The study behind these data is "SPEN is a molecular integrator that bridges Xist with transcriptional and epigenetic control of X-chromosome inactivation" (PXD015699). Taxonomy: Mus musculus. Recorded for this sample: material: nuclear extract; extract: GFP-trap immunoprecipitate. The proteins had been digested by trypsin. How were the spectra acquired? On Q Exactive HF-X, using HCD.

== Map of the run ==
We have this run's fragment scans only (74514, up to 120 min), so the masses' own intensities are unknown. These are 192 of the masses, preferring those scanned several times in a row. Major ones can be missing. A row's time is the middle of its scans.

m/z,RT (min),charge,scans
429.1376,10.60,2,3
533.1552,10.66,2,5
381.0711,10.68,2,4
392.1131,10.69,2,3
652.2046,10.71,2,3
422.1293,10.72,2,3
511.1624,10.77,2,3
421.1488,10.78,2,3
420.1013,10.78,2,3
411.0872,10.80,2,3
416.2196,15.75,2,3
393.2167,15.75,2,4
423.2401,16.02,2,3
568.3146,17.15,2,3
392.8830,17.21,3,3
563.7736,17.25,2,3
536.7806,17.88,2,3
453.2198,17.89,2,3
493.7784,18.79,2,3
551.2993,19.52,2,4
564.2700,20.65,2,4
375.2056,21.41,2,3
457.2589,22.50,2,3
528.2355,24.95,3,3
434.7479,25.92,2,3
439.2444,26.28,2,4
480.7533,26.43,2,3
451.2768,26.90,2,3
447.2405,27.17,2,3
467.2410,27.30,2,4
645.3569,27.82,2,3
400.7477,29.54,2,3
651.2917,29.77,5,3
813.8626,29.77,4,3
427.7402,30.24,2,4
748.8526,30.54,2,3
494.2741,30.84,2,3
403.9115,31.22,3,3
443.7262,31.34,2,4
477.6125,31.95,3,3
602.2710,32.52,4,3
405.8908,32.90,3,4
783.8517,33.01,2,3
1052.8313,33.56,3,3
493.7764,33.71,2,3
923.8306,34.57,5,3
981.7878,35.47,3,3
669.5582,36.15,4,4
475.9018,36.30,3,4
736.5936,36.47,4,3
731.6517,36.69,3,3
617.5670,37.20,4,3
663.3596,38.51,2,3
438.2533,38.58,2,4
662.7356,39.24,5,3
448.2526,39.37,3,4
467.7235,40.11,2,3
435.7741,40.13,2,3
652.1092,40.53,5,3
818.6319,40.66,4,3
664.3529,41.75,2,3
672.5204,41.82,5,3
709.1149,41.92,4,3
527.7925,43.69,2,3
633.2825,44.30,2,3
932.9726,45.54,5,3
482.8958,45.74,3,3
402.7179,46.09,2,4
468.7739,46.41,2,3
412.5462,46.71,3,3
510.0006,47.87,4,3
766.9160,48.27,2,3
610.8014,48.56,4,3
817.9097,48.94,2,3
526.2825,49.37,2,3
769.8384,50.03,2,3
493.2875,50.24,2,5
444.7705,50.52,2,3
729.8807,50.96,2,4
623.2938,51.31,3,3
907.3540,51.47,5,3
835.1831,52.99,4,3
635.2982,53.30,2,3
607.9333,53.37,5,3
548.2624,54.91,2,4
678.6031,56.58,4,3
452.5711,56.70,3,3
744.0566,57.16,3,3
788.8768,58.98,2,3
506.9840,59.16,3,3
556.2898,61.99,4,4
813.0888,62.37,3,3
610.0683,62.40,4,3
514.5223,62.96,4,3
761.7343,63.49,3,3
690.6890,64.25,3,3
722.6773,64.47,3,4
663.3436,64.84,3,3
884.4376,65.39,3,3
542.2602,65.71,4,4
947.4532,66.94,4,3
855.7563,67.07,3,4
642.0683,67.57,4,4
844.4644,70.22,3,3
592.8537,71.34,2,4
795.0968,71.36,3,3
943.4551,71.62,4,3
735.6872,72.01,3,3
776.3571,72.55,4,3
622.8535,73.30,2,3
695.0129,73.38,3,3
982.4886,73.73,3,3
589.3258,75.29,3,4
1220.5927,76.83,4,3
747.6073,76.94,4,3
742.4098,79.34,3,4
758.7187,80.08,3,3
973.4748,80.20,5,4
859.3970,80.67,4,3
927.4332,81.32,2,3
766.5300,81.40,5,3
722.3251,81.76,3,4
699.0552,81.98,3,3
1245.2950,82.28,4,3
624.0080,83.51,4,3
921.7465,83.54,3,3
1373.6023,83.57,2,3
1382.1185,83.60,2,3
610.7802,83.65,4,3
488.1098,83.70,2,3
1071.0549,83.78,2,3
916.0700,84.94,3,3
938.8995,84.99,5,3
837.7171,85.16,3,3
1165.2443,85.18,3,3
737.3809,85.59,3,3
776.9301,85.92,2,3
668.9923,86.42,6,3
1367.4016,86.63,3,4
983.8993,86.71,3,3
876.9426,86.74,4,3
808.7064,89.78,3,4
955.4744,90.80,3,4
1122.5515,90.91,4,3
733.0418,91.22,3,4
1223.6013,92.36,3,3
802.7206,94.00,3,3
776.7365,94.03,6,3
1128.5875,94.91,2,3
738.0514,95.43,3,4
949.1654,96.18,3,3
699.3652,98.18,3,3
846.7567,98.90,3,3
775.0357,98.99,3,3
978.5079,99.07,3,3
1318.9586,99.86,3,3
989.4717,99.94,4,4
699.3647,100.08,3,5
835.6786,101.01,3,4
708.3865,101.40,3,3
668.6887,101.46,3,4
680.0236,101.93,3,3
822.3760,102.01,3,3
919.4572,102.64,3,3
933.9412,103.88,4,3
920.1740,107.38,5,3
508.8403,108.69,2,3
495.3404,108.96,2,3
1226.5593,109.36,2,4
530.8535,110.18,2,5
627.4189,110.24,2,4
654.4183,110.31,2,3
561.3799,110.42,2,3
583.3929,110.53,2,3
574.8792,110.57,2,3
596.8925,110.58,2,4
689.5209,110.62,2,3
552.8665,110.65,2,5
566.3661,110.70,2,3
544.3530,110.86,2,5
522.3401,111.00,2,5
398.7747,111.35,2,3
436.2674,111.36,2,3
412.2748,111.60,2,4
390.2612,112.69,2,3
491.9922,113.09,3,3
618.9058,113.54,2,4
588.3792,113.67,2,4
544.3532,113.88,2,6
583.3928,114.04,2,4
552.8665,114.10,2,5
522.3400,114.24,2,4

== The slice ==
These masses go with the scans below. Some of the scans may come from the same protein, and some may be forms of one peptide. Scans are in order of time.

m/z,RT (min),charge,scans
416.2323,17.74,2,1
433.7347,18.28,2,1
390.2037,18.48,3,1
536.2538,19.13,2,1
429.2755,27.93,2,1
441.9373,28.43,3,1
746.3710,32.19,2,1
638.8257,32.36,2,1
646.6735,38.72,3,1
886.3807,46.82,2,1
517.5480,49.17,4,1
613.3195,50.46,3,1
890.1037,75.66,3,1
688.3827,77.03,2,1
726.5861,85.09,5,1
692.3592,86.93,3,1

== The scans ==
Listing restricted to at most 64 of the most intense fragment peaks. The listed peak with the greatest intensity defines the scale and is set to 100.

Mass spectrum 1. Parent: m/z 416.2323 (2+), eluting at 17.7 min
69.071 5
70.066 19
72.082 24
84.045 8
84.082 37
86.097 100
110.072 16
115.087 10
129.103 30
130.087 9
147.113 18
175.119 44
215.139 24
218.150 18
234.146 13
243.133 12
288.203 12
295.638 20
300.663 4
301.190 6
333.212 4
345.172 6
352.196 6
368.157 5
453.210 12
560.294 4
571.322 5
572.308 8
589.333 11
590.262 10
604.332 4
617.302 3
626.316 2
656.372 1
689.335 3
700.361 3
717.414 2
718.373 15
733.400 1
Call: IEQQVSK (very strong)
Labelled peaks:
69.071 5 ?
70.066 19 ?
72.082 24 Imm-V
84.045 8 Imm-E-H2O
84.082 37 Imm-K-NH3
86.097 100 Imm-L/I
110.072 16 ?
115.087 10 ?
129.103 30 y1-H2O
130.087 9 y1-NH3
147.113 18 y1
175.119 44 ?
215.139 24 a2
218.150 18 ?
234.146 13 y2
243.133 12 b2
288.203 12 ?
295.638 20 ?
300.663 4 ?
301.190 6 ?
333.212 4 y3
345.172 6 ?
352.196 6 ?
368.157 5 ?
453.210 12 ?
560.294 4 ?
571.322 5 y5-H2O
572.308 8 y5-NH3
589.333 11 y5
590.262 10 ?
604.332 4 ?
617.302 3 ?
626.316 2 ?
656.372 1 ?
689.335 3 ?
700.361 3 y6-H2O
717.414 2 ?
718.373 15 y6
733.400 1 ?

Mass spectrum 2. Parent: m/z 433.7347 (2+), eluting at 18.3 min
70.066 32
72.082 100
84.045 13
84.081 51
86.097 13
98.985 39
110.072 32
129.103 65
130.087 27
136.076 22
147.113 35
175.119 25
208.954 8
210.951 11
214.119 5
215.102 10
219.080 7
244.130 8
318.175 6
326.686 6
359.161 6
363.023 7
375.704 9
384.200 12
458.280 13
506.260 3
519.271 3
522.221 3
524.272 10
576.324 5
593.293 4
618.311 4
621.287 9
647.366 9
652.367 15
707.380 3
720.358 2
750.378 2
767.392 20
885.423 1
Call: VDKDYVK (very strong)
Labelled peaks:
70.066 32 ?
72.082 100 Imm-V
84.045 13 ?
84.081 51 Imm-K-NH3
86.097 13 ?
98.985 39 ?
110.072 32 ?
129.103 65 y1-H2O
130.087 27 y1-NH3
136.076 22 Imm-Y
147.113 35 y1
175.119 25 ?
208.954 8 ?
210.951 11 ?
214.119 5 ?
215.102 10 b2
219.080 7 ?
244.130 8 int. DK
318.175 6 y5-NH3^2+
326.686 6 y5^2+
359.161 6 ?
363.023 7 ?
375.704 9 ?
384.200 12 y6^2+
458.280 13 ?
506.260 3 y4-H2O
519.271 3 ?
522.221 3 int. DKDY
524.272 10 y4
576.324 5 ?
593.293 4 a5
618.311 4 ?
621.287 9 b5
647.366 9 ?
652.367 15 y5
707.380 3 ?
720.358 2 b6
750.378 2 ?
767.392 20 y6
885.423 1 ?

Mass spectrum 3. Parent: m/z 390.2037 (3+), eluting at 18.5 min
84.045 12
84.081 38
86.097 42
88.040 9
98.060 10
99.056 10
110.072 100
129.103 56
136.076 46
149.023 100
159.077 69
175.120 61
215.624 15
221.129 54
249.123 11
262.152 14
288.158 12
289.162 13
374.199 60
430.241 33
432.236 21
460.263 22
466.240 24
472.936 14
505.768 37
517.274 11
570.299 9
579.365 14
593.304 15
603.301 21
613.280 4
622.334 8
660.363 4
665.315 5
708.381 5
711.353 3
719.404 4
Call: SAFHRGPPGSR (very strong)
Labelled peaks:
84.045 12 ?
84.081 38 ?
86.097 42 ?
88.040 9 ?
98.060 10 ?
99.056 10 ?
110.072 100 Imm-H
129.103 56 ?
136.076 46 ?
149.023 100 ?
159.077 69 b2
175.120 61 y1
215.624 15 ?
221.129 54 ?
249.123 11 ?
262.152 14 y2
288.158 12 ?
289.162 13 ?
374.199 60 ?
430.241 33 ?
432.236 21 y8^2+
460.263 22 ?
466.240 24 ?
472.936 14 ?
505.768 37 y9^2+
517.274 11 ?
570.299 9 y6
579.365 14 ?
593.304 15 ?
603.301 21 ?
613.280 4 ?
622.334 8 ?
660.363 4 ?
665.315 5 ?
708.381 5 ?
711.353 3 ?
719.404 4 ?

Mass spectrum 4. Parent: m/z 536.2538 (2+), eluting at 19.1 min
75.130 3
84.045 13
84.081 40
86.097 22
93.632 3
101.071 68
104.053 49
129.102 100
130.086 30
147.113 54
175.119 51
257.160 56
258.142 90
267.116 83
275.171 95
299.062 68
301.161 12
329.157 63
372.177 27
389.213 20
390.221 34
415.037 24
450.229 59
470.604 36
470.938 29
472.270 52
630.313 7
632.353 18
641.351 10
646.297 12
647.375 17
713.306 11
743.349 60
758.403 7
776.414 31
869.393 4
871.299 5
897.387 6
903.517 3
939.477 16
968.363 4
Call: GDRPPCSPSR (very strong)
Labelled peaks:
75.130 3 ?
84.045 13 ?
84.081 40 ?
86.097 22 ?
93.632 3 ?
101.071 68 ?
104.053 49 ?
129.102 100 ?
130.086 30 ?
147.113 54 ?
175.119 51 y1
257.160 56 ?
258.142 90 ?
267.116 83 ?
275.171 95 ?
299.062 68 ?
301.161 12 a3
329.157 63 b3
372.177 27 y7^2+
389.213 20 ?
390.221 34 ?
415.037 24 ?
450.229 59 y8^2+
470.604 36 ?
470.938 29 ?
472.270 52 ?
630.313 7 ?
632.353 18 ?
641.351 10 ?
646.297 12 y6
647.375 17 ?
713.306 11 b7
743.349 60 y7
758.403 7 ?
776.414 31 ?
869.393 4 a9
871.299 5 ?
897.387 6 b9
903.517 3 ?
939.477 16 ?
968.363 4 ?

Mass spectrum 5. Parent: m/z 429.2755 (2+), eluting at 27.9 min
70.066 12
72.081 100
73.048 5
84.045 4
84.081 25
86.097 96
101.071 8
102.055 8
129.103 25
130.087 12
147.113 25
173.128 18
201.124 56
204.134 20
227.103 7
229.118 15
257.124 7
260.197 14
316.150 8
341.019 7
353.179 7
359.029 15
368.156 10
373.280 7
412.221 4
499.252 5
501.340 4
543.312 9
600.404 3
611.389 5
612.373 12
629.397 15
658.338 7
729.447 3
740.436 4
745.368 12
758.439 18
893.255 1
Call: KEVQILK (strong); else KELINIK (very weak)
Labelled peaks for the first candidate:
70.066 12 ?
72.081 100 Imm-V
73.048 5 ?
84.045 4 Imm-E-H2O
84.081 25 Imm-K-NH3
86.097 96 Imm-L/I
101.071 8 Imm-Q
102.055 8 Imm-E
129.103 25 y1-H2O
130.087 12 y1-NH3
147.113 25 y1
173.128 18 ?
201.124 56 int. EV-CO
204.134 20 ?
227.103 7 ?
229.118 15 int. EV
257.124 7 ?
260.197 14 y2
316.150 8 ?
341.019 7 ?
353.179 7 ?
359.029 15 ?
368.156 10 ?
373.280 7 y3
412.221 4 ?
499.252 5 ?
501.340 4 y4
543.312 9 ?
600.404 3 y5
611.389 5 ?
612.373 12 ?
629.397 15 ?
658.338 7 ?
729.447 3 y6
740.436 4 ?
745.368 12 ?
758.439 18 ?
893.255 1 ?

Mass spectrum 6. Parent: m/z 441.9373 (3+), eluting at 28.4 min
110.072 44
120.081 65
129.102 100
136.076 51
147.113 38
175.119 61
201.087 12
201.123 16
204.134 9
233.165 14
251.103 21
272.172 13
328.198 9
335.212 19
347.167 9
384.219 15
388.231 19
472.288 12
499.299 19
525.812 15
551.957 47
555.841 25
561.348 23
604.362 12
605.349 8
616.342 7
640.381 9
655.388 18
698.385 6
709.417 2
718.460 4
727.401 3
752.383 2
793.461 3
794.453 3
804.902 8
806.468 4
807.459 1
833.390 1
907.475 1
Call: GRLSVRPGIGGVR (very strong)
Labelled peaks:
110.072 44 ?
120.081 65 ?
129.102 100 ?
136.076 51 ?
147.113 38 ?
175.119 61 y1
201.087 12 ?
201.123 16 ?
204.134 9 ?
233.165 14 ?
251.103 21 ?
272.172 13 ?
328.198 9 y7^2+
335.212 19 b6^2+
347.167 9 ?
384.219 15 ?
388.231 19 y4
472.288 12 ?
499.299 19 y10^2+
525.812 15 b11^2+
551.957 47 ?
555.841 25 y11^2+
561.348 23 ?
604.362 12 ?
605.349 8 ?
616.342 7 ?
640.381 9 ?
655.388 18 y7
698.385 6 ?
709.417 2 ?
718.460 4 ?
727.401 3 ?
752.383 2 ?
793.461 3 ?
794.453 3 ?
804.902 8 ?
806.468 4 b8-NH3
807.459 1 ?
833.390 1 ?
907.475 1 ?

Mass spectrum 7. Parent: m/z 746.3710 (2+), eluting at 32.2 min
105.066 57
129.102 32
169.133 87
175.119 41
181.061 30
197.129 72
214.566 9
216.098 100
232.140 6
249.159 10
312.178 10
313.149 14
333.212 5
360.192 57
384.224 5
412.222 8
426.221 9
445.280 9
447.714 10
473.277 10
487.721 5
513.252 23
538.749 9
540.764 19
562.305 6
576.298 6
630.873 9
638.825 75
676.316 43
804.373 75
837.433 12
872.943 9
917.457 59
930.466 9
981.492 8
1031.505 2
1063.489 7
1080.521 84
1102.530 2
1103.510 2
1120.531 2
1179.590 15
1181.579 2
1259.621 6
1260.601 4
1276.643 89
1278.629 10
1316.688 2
Call: SQPVYIQYSNHR (very strong)
Labelled peaks:
105.066 57 ?
129.102 32 ?
169.133 87 int. PV-CO
175.119 41 y1
181.061 30 ?
197.129 72 int. PV
214.566 9 ?
216.098 100 b2
232.140 6 ?
249.159 10 ?
312.178 10 y2
313.149 14 b3
333.212 5 ?
360.192 57 int. PVY
384.224 5 a4
412.222 8 b4
426.221 9 y3
445.280 9 ?
447.714 10 ?
473.277 10 int. PVYI
487.721 5 ?
513.252 23 y4
538.749 9 ?
540.764 19 y8^2+
562.305 6 ?
576.298 6 ?
630.873 9 ?
638.825 75 y10^2+
676.316 43 y5
804.373 75 y6
837.433 12 ?
872.943 9 ?
917.457 59 y7
930.466 9 ?
981.492 8 ?
1031.505 2 ?
1063.489 7 y8-NH3
1080.521 84 y8
1102.530 2 ?
1103.510 2 ?
1120.531 2 ?
1179.590 15 y9
1181.579 2 ?
1259.621 6 y10-NH3
1260.601 4 ?
1276.643 89 y10
1278.629 10 ?
1316.688 2 ?

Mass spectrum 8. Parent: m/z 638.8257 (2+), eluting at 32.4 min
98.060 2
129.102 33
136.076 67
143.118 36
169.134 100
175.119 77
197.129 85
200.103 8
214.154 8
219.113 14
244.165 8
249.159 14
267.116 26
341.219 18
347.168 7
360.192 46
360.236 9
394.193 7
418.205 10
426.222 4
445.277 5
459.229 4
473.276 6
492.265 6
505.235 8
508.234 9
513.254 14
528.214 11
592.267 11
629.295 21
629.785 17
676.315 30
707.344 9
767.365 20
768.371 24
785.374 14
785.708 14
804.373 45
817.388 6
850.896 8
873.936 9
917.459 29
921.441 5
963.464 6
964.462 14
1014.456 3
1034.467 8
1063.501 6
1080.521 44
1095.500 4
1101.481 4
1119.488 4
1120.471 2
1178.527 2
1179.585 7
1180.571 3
Against scan 7, this peptide measures about 215.09 Da lighter. The peaks in common include scan 7's y1, y3, y4, y5, y6, y7, y8 and y9. Shifted by that mass: that scan's b4 to 197.129 (b2 here).
Call: PVYIQYSNHR (very strong)
Labelled peaks:
98.060 2 ?
129.102 33 ?
136.076 67 Imm-Y
143.118 36 ?
169.134 100 a2
175.119 77 y1
197.129 85 b2
200.103 8 ?
214.154 8 ?
219.113 14 ?
244.165 8 ?
249.159 14 ?
267.116 26 ?
341.219 18 ?
347.168 7 ?
360.192 46 b3
360.236 9 ?
394.193 7 ?
418.205 10 ?
426.222 4 y3
445.277 5 ?
459.229 4 y7^2+
473.276 6 b4
492.265 6 ?
505.235 8 ?
508.234 9 ?
513.254 14 y4
528.214 11 ?
592.267 11 ?
629.295 21 ?
629.785 17 ?
676.315 30 y5
707.344 9 ?
767.365 20 ?
768.371 24 ?
785.374 14 ?
785.708 14 ?
804.373 45 y6
817.388 6 ?
850.896 8 ?
873.936 9 ?
917.459 29 y7
921.441 5 ?
963.464 6 ?
964.462 14 ?
1014.456 3 ?
1034.467 8 ?
1063.501 6 y8-NH3
1080.521 44 y8
1095.500 4 ?
1101.481 4 ?
1119.488 4 ?
1120.471 2 ?
1178.527 2 ?
1179.585 7 y9
1180.571 3 ?

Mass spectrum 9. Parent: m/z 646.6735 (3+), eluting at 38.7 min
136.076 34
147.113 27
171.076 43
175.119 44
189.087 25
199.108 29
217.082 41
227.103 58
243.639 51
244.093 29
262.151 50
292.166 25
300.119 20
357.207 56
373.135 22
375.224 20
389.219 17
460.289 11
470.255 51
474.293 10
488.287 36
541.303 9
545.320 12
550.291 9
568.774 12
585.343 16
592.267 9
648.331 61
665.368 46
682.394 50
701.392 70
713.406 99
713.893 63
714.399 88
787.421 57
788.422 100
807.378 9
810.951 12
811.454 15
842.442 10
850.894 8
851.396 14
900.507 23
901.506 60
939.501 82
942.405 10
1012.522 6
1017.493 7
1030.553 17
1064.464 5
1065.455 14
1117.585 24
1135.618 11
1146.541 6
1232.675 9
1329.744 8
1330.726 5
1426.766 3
Call: STEPPPPPPVPEPANAGKR (very strong)
Labelled peaks:
136.076 34 ?
147.113 27 ?
171.076 43 b2-H2O
175.119 44 y1
189.087 25 b2
199.108 29 ?
217.082 41 ?
227.103 58 ?
243.639 51 ?
244.093 29 ?
262.151 50 ?
292.166 25 int. PPP
300.119 20 b3-H2O
357.207 56 y7^2+
373.135 22 ?
375.224 20 ?
389.219 17 int. PPPP
460.289 11 ?
470.255 51 y9^2+
474.293 10 ?
488.287 36 int. PPPPV
541.303 9 ?
545.320 12 y5
550.291 9 ?
568.774 12 ?
585.343 16 int. PPPPPV
592.267 9 ?
648.331 61 ?
665.368 46 y13^2+
682.394 50 ?
701.392 70 ?
713.406 99 y7
713.893 63 y14^2+
714.399 88 y14^2+ M+1
787.421 57 ?
788.422 100 ?
807.378 9 ?
810.951 12 y16^2+
811.454 15 y16^2+ M+1
842.442 10 y8
850.894 8 ?
851.396 14 ?
900.507 23 ?
901.506 60 ?
939.501 82 y9
942.405 10 ?
1012.522 6 ?
1017.493 7 ?
1030.553 17 ?
1064.464 5 ?
1065.455 14 ?
1117.585 24 ?
1135.618 11 y11
1146.541 6 ?
1232.675 9 y12
1329.744 8 ?
1330.726 5 ?
1426.766 3 ?
Another precursor seems to contribute: SSSELSPEVVEK/2 at m/z 645.82, with 147.113 -> y1, 375.224 -> y3, 474.293 -> y4, 787.421 -> y7, 900.507 -> y8

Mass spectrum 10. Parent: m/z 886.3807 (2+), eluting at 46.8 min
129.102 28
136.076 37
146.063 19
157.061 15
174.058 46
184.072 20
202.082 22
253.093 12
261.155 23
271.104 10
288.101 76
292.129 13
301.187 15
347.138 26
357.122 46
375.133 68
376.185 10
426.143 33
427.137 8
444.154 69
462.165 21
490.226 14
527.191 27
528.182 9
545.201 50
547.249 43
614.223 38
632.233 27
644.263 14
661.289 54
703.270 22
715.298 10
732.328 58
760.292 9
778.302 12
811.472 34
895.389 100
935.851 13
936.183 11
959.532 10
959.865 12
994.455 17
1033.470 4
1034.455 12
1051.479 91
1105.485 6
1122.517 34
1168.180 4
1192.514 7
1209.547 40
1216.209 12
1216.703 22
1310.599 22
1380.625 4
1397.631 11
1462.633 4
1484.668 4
Call: (+42.01)-MNSSTSAGVYANGNDNK (very strong)
Labelled peaks:
129.102 28 y1-H2O
136.076 37 Imm-Y
146.063 19 a1
157.061 15 ?
174.058 46 b1
184.072 20 int. NS-H2O
202.082 22 int. NS
253.093 12 ?
261.155 23 y2
271.104 10 ?
288.101 76 b2
292.129 13 ?
301.187 15 ?
347.138 26 a3
357.122 46 b3-H2O
375.133 68 b3
376.185 10 y3
426.143 33 ?
427.137 8 ?
444.154 69 b4-H2O
462.165 21 b4
490.226 14 y4
527.191 27 ?
528.182 9 ?
545.201 50 b5-H2O
547.249 43 y5
614.223 38 ?
632.233 27 b6-H2O
644.263 14 y6-NH3
661.289 54 y6
703.270 22 b7-H2O
715.298 10 y7-NH3
732.328 58 y7
760.292 9 b8-H2O
778.302 12 b8
811.472 34 ?
895.389 100 y8
935.851 13 ?
936.183 11 ?
959.532 10 ?
959.865 12 ?
994.455 17 y9
1033.470 4 y10-H2O
1034.455 12 y10-NH3
1051.479 91 y10
1105.485 6 y11-NH3
1122.517 34 y11
1168.180 4 ?
1192.514 7 y12-NH3
1209.547 40 y12
1216.209 12 ?
1216.703 22 ?
1310.599 22 y13
1380.625 4 ?
1397.631 11 y14
1462.633 4 ?
1484.668 4 y15

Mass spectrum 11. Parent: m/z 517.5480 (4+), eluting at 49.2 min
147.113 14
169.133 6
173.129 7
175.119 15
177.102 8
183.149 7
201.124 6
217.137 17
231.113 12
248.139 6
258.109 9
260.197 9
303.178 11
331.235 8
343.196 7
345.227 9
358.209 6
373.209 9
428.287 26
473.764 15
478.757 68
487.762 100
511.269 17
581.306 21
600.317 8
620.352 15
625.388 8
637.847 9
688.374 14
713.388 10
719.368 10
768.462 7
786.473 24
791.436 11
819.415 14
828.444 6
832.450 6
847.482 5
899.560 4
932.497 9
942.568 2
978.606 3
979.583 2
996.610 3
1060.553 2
Call: RRSPAAFTSPPIGTVTPALK (strong)
Labelled peaks:
147.113 14 y1
169.133 6 ?
173.129 7 int. TV-CO
175.119 15 ?
177.102 8 ?
183.149 7 ?
201.124 6 int. TV
217.137 17 ?
231.113 12 ?
248.139 6 ?
258.109 9 ?
260.197 9 y2
303.178 11 ?
331.235 8 y3
343.196 7 ?
345.227 9 ?
358.209 6 ?
373.209 9 ?
428.287 26 y4
473.764 15 ?
478.757 68 b9-H2O^2+
487.762 100 b9^2+
511.269 17 ?
581.306 21 ?
600.317 8 ?
620.352 15 ?
625.388 8 ?
637.847 9 ?
688.374 14 ?
713.388 10 ?
719.368 10 ?
768.462 7 y8-H2O
786.473 24 y8
791.436 11 ?
819.415 14 ?
828.444 6 ?
832.450 6 ?
847.482 5 ?
899.560 4 y9
932.497 9 ?
942.568 2 ?
978.606 3 y10-H2O
979.583 2 y10-NH3
996.610 3 y10
1060.553 2 ?
Another precursor seems to contribute: QFLTQLMQKEQR/3 at m/z 517.28, with 175.119 -> y1, 303.178 -> y2, 688.374 -> y5, 819.415 -> y6, 932.497 -> y7, 1060.553 -> y8

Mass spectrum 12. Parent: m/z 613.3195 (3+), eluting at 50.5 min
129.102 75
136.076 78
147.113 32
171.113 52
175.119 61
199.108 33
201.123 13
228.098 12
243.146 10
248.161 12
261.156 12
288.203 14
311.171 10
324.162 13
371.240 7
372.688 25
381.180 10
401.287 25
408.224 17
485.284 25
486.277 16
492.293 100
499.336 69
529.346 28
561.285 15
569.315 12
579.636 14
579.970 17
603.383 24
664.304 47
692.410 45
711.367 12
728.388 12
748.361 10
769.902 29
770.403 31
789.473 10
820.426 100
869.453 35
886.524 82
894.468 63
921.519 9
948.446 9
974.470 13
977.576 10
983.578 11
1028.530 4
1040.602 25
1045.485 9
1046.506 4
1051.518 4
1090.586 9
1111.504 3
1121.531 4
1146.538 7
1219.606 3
Call: TPTYREPVSDYQILR (very strong)
Labelled peaks:
129.102 75 ?
136.076 78 Imm-Y
147.113 32 ?
171.113 52 a2
175.119 61 y1
199.108 33 b2
201.123 13 ?
228.098 12 ?
243.146 10 ?
248.161 12 ?
261.156 12 ?
288.203 14 y2
311.171 10 ?
324.162 13 ?
371.240 7 ?
372.688 25 ?
381.180 10 ?
401.287 25 y3
408.224 17 ?
485.284 25 ?
486.277 16 ?
492.293 100 ?
499.336 69 ?
529.346 28 y4
561.285 15 ?
569.315 12 ?
579.636 14 y14^3+
579.970 17 y14^3+ M+1
603.383 24 ?
664.304 47 ?
692.410 45 y5
711.367 12 ?
728.388 12 ?
748.361 10 b6
769.902 29 y12^2+
770.403 31 y12^2+ M+1
789.473 10 ?
820.426 100 y13^2+
869.453 35 ?
886.524 82 ?
894.468 63 y7
921.519 9 ?
948.446 9 ?
974.470 13 ?
977.576 10 ?
983.578 11 ?
1028.530 4 ?
1040.602 25 ?
1045.485 9 ?
1046.506 4 ?
1051.518 4 ?
1090.586 9 y9
1111.504 3 ?
1121.531 4 ?
1146.538 7 b10
1219.606 3 ?

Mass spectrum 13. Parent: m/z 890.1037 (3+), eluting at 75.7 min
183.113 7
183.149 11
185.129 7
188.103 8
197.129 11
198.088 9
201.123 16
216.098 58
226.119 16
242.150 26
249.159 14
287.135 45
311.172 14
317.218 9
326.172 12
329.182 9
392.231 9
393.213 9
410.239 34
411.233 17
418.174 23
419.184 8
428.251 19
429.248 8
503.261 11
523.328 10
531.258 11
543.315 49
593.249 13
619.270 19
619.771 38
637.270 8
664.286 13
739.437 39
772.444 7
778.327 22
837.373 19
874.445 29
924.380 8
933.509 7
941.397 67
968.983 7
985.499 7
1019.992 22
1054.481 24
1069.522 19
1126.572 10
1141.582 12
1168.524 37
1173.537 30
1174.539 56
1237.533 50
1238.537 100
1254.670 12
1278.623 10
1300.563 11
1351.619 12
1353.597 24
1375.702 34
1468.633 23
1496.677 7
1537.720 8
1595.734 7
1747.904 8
Call: NTAMLVCSTPQFPHGVMDPVPEVAK (very strong)
Labelled peaks:
183.113 7 ?
183.149 11 ?
185.129 7 ?
188.103 8 a2
197.129 11 ?
198.088 9 b2-H2O
201.123 16 y2-NH3
216.098 58 b2
226.119 16 ?
242.150 26 ?
249.159 14 ?
287.135 45 b3
311.172 14 ?
317.218 9 y3
326.172 12 int. VPE
329.182 9 ?
392.231 9 ?
393.213 9 ?
410.239 34 ?
411.233 17 ?
418.174 23 b4
419.184 8 ?
428.251 19 y4-H2O
429.248 8 ?
503.261 11 a5
523.328 10 ?
531.258 11 b5
543.315 49 y5
593.249 13 ?
619.270 19 ?
619.771 38 ?
637.270 8 ?
664.286 13 ?
739.437 39 y7
772.444 7 ?
778.327 22 ?
837.373 19 ?
874.445 29 y16^2+
924.380 8 ?
933.509 7 ?
941.397 67 ?
968.983 7 ?
985.499 7 y9
1019.992 22 y19^2+
1054.481 24 b20-H2O^2+
1069.522 19 y20^2+
1126.572 10 ?
1141.582 12 y11
1168.524 37 ?
1173.537 30 ?
1174.539 56 ?
1237.533 50 ?
1238.537 100 ?
1254.670 12 ?
1278.623 10 ?
1300.563 11 ?
1351.619 12 ?
1353.597 24 ?
1375.702 34 y13
1468.633 23 ?
1496.677 7 ?
1537.720 8 ?
1595.734 7 ?
1747.904 8 y16

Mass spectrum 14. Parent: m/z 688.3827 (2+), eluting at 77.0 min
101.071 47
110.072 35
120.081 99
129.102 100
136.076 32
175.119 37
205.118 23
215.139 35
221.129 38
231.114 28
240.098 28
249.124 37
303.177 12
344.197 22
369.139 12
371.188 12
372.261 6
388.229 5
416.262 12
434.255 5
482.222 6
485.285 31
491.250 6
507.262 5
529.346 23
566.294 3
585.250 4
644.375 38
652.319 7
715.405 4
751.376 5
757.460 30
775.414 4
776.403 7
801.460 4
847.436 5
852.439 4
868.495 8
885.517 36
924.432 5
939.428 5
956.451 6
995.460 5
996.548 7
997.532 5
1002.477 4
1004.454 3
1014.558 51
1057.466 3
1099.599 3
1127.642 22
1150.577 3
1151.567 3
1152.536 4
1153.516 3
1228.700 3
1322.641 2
Call: FTIEQIDLLQR (very strong)
Labelled peaks:
101.071 47 Imm-Q
110.072 35 ?
120.081 99 Imm-F
129.102 100 ?
136.076 32 ?
175.119 37 y1
205.118 23 ?
215.139 35 int. TI
221.129 38 a2
231.114 28 b2-H2O
240.098 28 ?
249.124 37 b2
303.177 12 y2
344.197 22 b3-H2O
369.139 12 ?
371.188 12 ?
372.261 6 ?
388.229 5 ?
416.262 12 y3
434.255 5 y7-H2O^2+
482.222 6 ?
485.285 31 ?
491.250 6 b4
507.262 5 ?
529.346 23 y4
566.294 3 ?
585.250 4 ?
644.375 38 y5
652.319 7 ?
715.405 4 ?
751.376 5 ?
757.460 30 y6
775.414 4 ?
776.403 7 ?
801.460 4 ?
847.436 5 ?
852.439 4 ?
868.495 8 y7-NH3
885.517 36 y7
924.432 5 ?
939.428 5 ?
956.451 6 ?
995.460 5 ?
996.548 7 y8-H2O
997.532 5 y8-NH3
1002.477 4 ?
1004.454 3 ?
1014.558 51 y8
1057.466 3 ?
1099.599 3 ?
1127.642 22 y9
1150.577 3 ?
1151.567 3 ?
1152.536 4 ?
1153.516 3 ?
1228.700 3 y10
1322.641 2 ?

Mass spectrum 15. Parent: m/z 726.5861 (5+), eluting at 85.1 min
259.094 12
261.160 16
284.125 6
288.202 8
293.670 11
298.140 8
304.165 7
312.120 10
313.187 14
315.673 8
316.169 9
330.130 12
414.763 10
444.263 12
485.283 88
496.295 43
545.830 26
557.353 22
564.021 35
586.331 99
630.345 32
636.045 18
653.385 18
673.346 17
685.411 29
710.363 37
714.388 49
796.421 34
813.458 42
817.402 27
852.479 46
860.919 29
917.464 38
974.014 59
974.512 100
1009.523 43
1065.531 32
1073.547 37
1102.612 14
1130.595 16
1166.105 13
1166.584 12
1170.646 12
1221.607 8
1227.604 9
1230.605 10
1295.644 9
Call: KMALIQLGSVEEAIQALIELHNHDLGENHHLR (strong)
Labelled peaks:
259.094 12 ?
261.160 16 ?
284.125 6 ?
288.202 8 y2
293.670 11 ?
298.140 8 ?
304.165 7 ?
312.120 10 int. EEA-H2O
313.187 14 int. AIQ
315.673 8 ?
316.169 9 int. MAL
330.130 12 int. EEA
414.763 10 ?
444.263 12 b4
485.283 88 ?
496.295 43 ?
545.830 26 ?
557.353 22 b5
564.021 35 ?
586.331 99 ?
630.345 32 ?
636.045 18 ?
653.385 18 ?
673.346 17 y17^3+
685.411 29 b6
710.363 37 ?
714.388 49 ?
796.421 34 ?
813.458 42 ?
817.402 27 ?
852.479 46 ?
860.919 29 y14^2+
917.464 38 y15^2+
974.014 59 y16^2+
974.512 100 y16^2+ M+1
1009.523 43 y17^2+
1065.531 32 ?
1073.547 37 y18^2+
1102.612 14 ?
1130.595 16 ?
1166.105 13 ?
1166.584 12 ?
1170.646 12 b11
1221.607 8 y21-NH3^2+
1227.604 9 y10
1230.605 10 ?
1295.644 9 ?

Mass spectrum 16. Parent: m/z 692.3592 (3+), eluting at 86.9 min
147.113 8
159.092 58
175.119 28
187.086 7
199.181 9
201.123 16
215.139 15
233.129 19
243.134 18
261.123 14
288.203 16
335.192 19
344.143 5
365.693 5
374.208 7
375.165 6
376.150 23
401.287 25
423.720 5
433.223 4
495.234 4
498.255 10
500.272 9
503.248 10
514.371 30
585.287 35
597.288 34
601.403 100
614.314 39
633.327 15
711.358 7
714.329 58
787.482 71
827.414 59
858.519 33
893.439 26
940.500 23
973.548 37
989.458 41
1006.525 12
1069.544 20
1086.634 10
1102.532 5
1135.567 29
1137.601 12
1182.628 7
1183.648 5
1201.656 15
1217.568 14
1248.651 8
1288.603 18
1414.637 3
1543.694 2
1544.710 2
Call: LKDFEPYLEILESYSTK (very strong)
Labelled peaks:
147.113 8 y1
159.092 58 ?
175.119 28 ?
187.086 7 ?
199.181 9 ?
201.123 16 ?
215.139 15 ?
233.129 19 ?
243.134 18 ?
261.123 14 ?
288.203 16 ?
335.192 19 y3
344.143 5 ?
365.693 5 b6^2+
374.208 7 int. PYL
375.165 6 ?
376.150 23 ?
401.287 25 ?
423.720 5 ?
433.223 4 ?
495.234 4 ?
498.255 10 y4
500.272 9 ?
503.248 10 int. EPYL
514.371 30 ?
585.287 35 y5
597.288 34 ?
601.403 100 ?
614.314 39 ?
633.327 15 b5
711.358 7 ?
714.329 58 y6
787.482 71 ?
827.414 59 y7
858.519 33 ?
893.439 26 b7
940.500 23 y8
973.548 37 ?
989.458 41 ?
1006.525 12 b8
1069.544 20 y9
1086.634 10 ?
1102.532 5 ?
1135.567 29 b9
1137.601 12 ?
1182.628 7 y10
1183.648 5 ?
1201.656 15 ?
1217.568 14 ?
1248.651 8 b10
1288.603 18 ?
1414.637 3 ?
1543.694 2 ?
1544.710 2 ?
Another precursor seems to contribute: KLEENPYDLDAWSILIR/3 at m/z 692.37, with 175.119 -> y1, 288.203 -> y2, 401.287 -> y3, 500.272 -> b4, 514.371 -> y4, 601.403 -> y5, 614.314 -> b5, 787.482 -> y6, 858.519 -> y7, 973.548 -> y8, 989.458 -> b8, 1086.634 -> y9, 1201.656 -> y10, 1217.568 -> b10, 1288.603 -> b11

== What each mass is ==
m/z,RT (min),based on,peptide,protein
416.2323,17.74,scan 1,IEQQVSK,Sgpl1
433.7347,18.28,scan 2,VDKDYVK,Sgpl1
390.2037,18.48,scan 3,SAFHRGPPGSR,Prr3
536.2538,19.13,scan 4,GDRPPCSPSR,Ptbp3
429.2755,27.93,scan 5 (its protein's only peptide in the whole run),KEVQILK,Clec4f (or a close relative) (rests on one peptide)
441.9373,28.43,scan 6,GRLSVRPGIGGVR,Poldip3
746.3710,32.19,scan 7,SQPVYIQYSNHR,Ptbp3
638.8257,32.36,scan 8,PVYIQYSNHR,Ptbp3
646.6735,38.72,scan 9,STEPPPPPPVPEPANAGKR,Gtf2i
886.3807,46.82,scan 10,(+42.01)-MNSSTSAGVYANGNDNK,Ptbp3
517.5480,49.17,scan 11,RRSPAAFTSPPIGTVTPALK,Poldip3
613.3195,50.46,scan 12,TPTYREPVSDYQILR,Taf8
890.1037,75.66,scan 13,NTAMLVCSTPQFPHGVMDPVPEVAK,Sgpl1
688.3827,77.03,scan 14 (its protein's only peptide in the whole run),FTIEQIDLLQR,Hmbox1 (rests on one peptide)
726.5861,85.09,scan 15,KMALIQLGSVEEAIQALIELHNHDLGENHHLR,Ptbp3
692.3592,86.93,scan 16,LKDFEPYLEILESYSTK,Sgpl1

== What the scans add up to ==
- Scans 1, 2, 13 and 16: 4 peptides of Sphingosine-1-phosphate lyase 1 (Sgpl1, Q8R0X7). These scans cover residues 9-25, 88-94, 108-114 and 279-303 of its 568 residues.
- Scans 4, 7, 8, 10 and 15: 5 peptides of Polypyrimidine tract-binding protein 3 (Ptbp3, Q8BHD7). These scans cover residues 1-17, 21-30, 94-105 and 484-515 of its 523 residues.
- Scans 6 and 11: 2 peptides of Polymerase delta-interacting protein 3 (Poldip3, Q8BG81). These scans cover residues 19-31 and 125-144 of its 420 residues.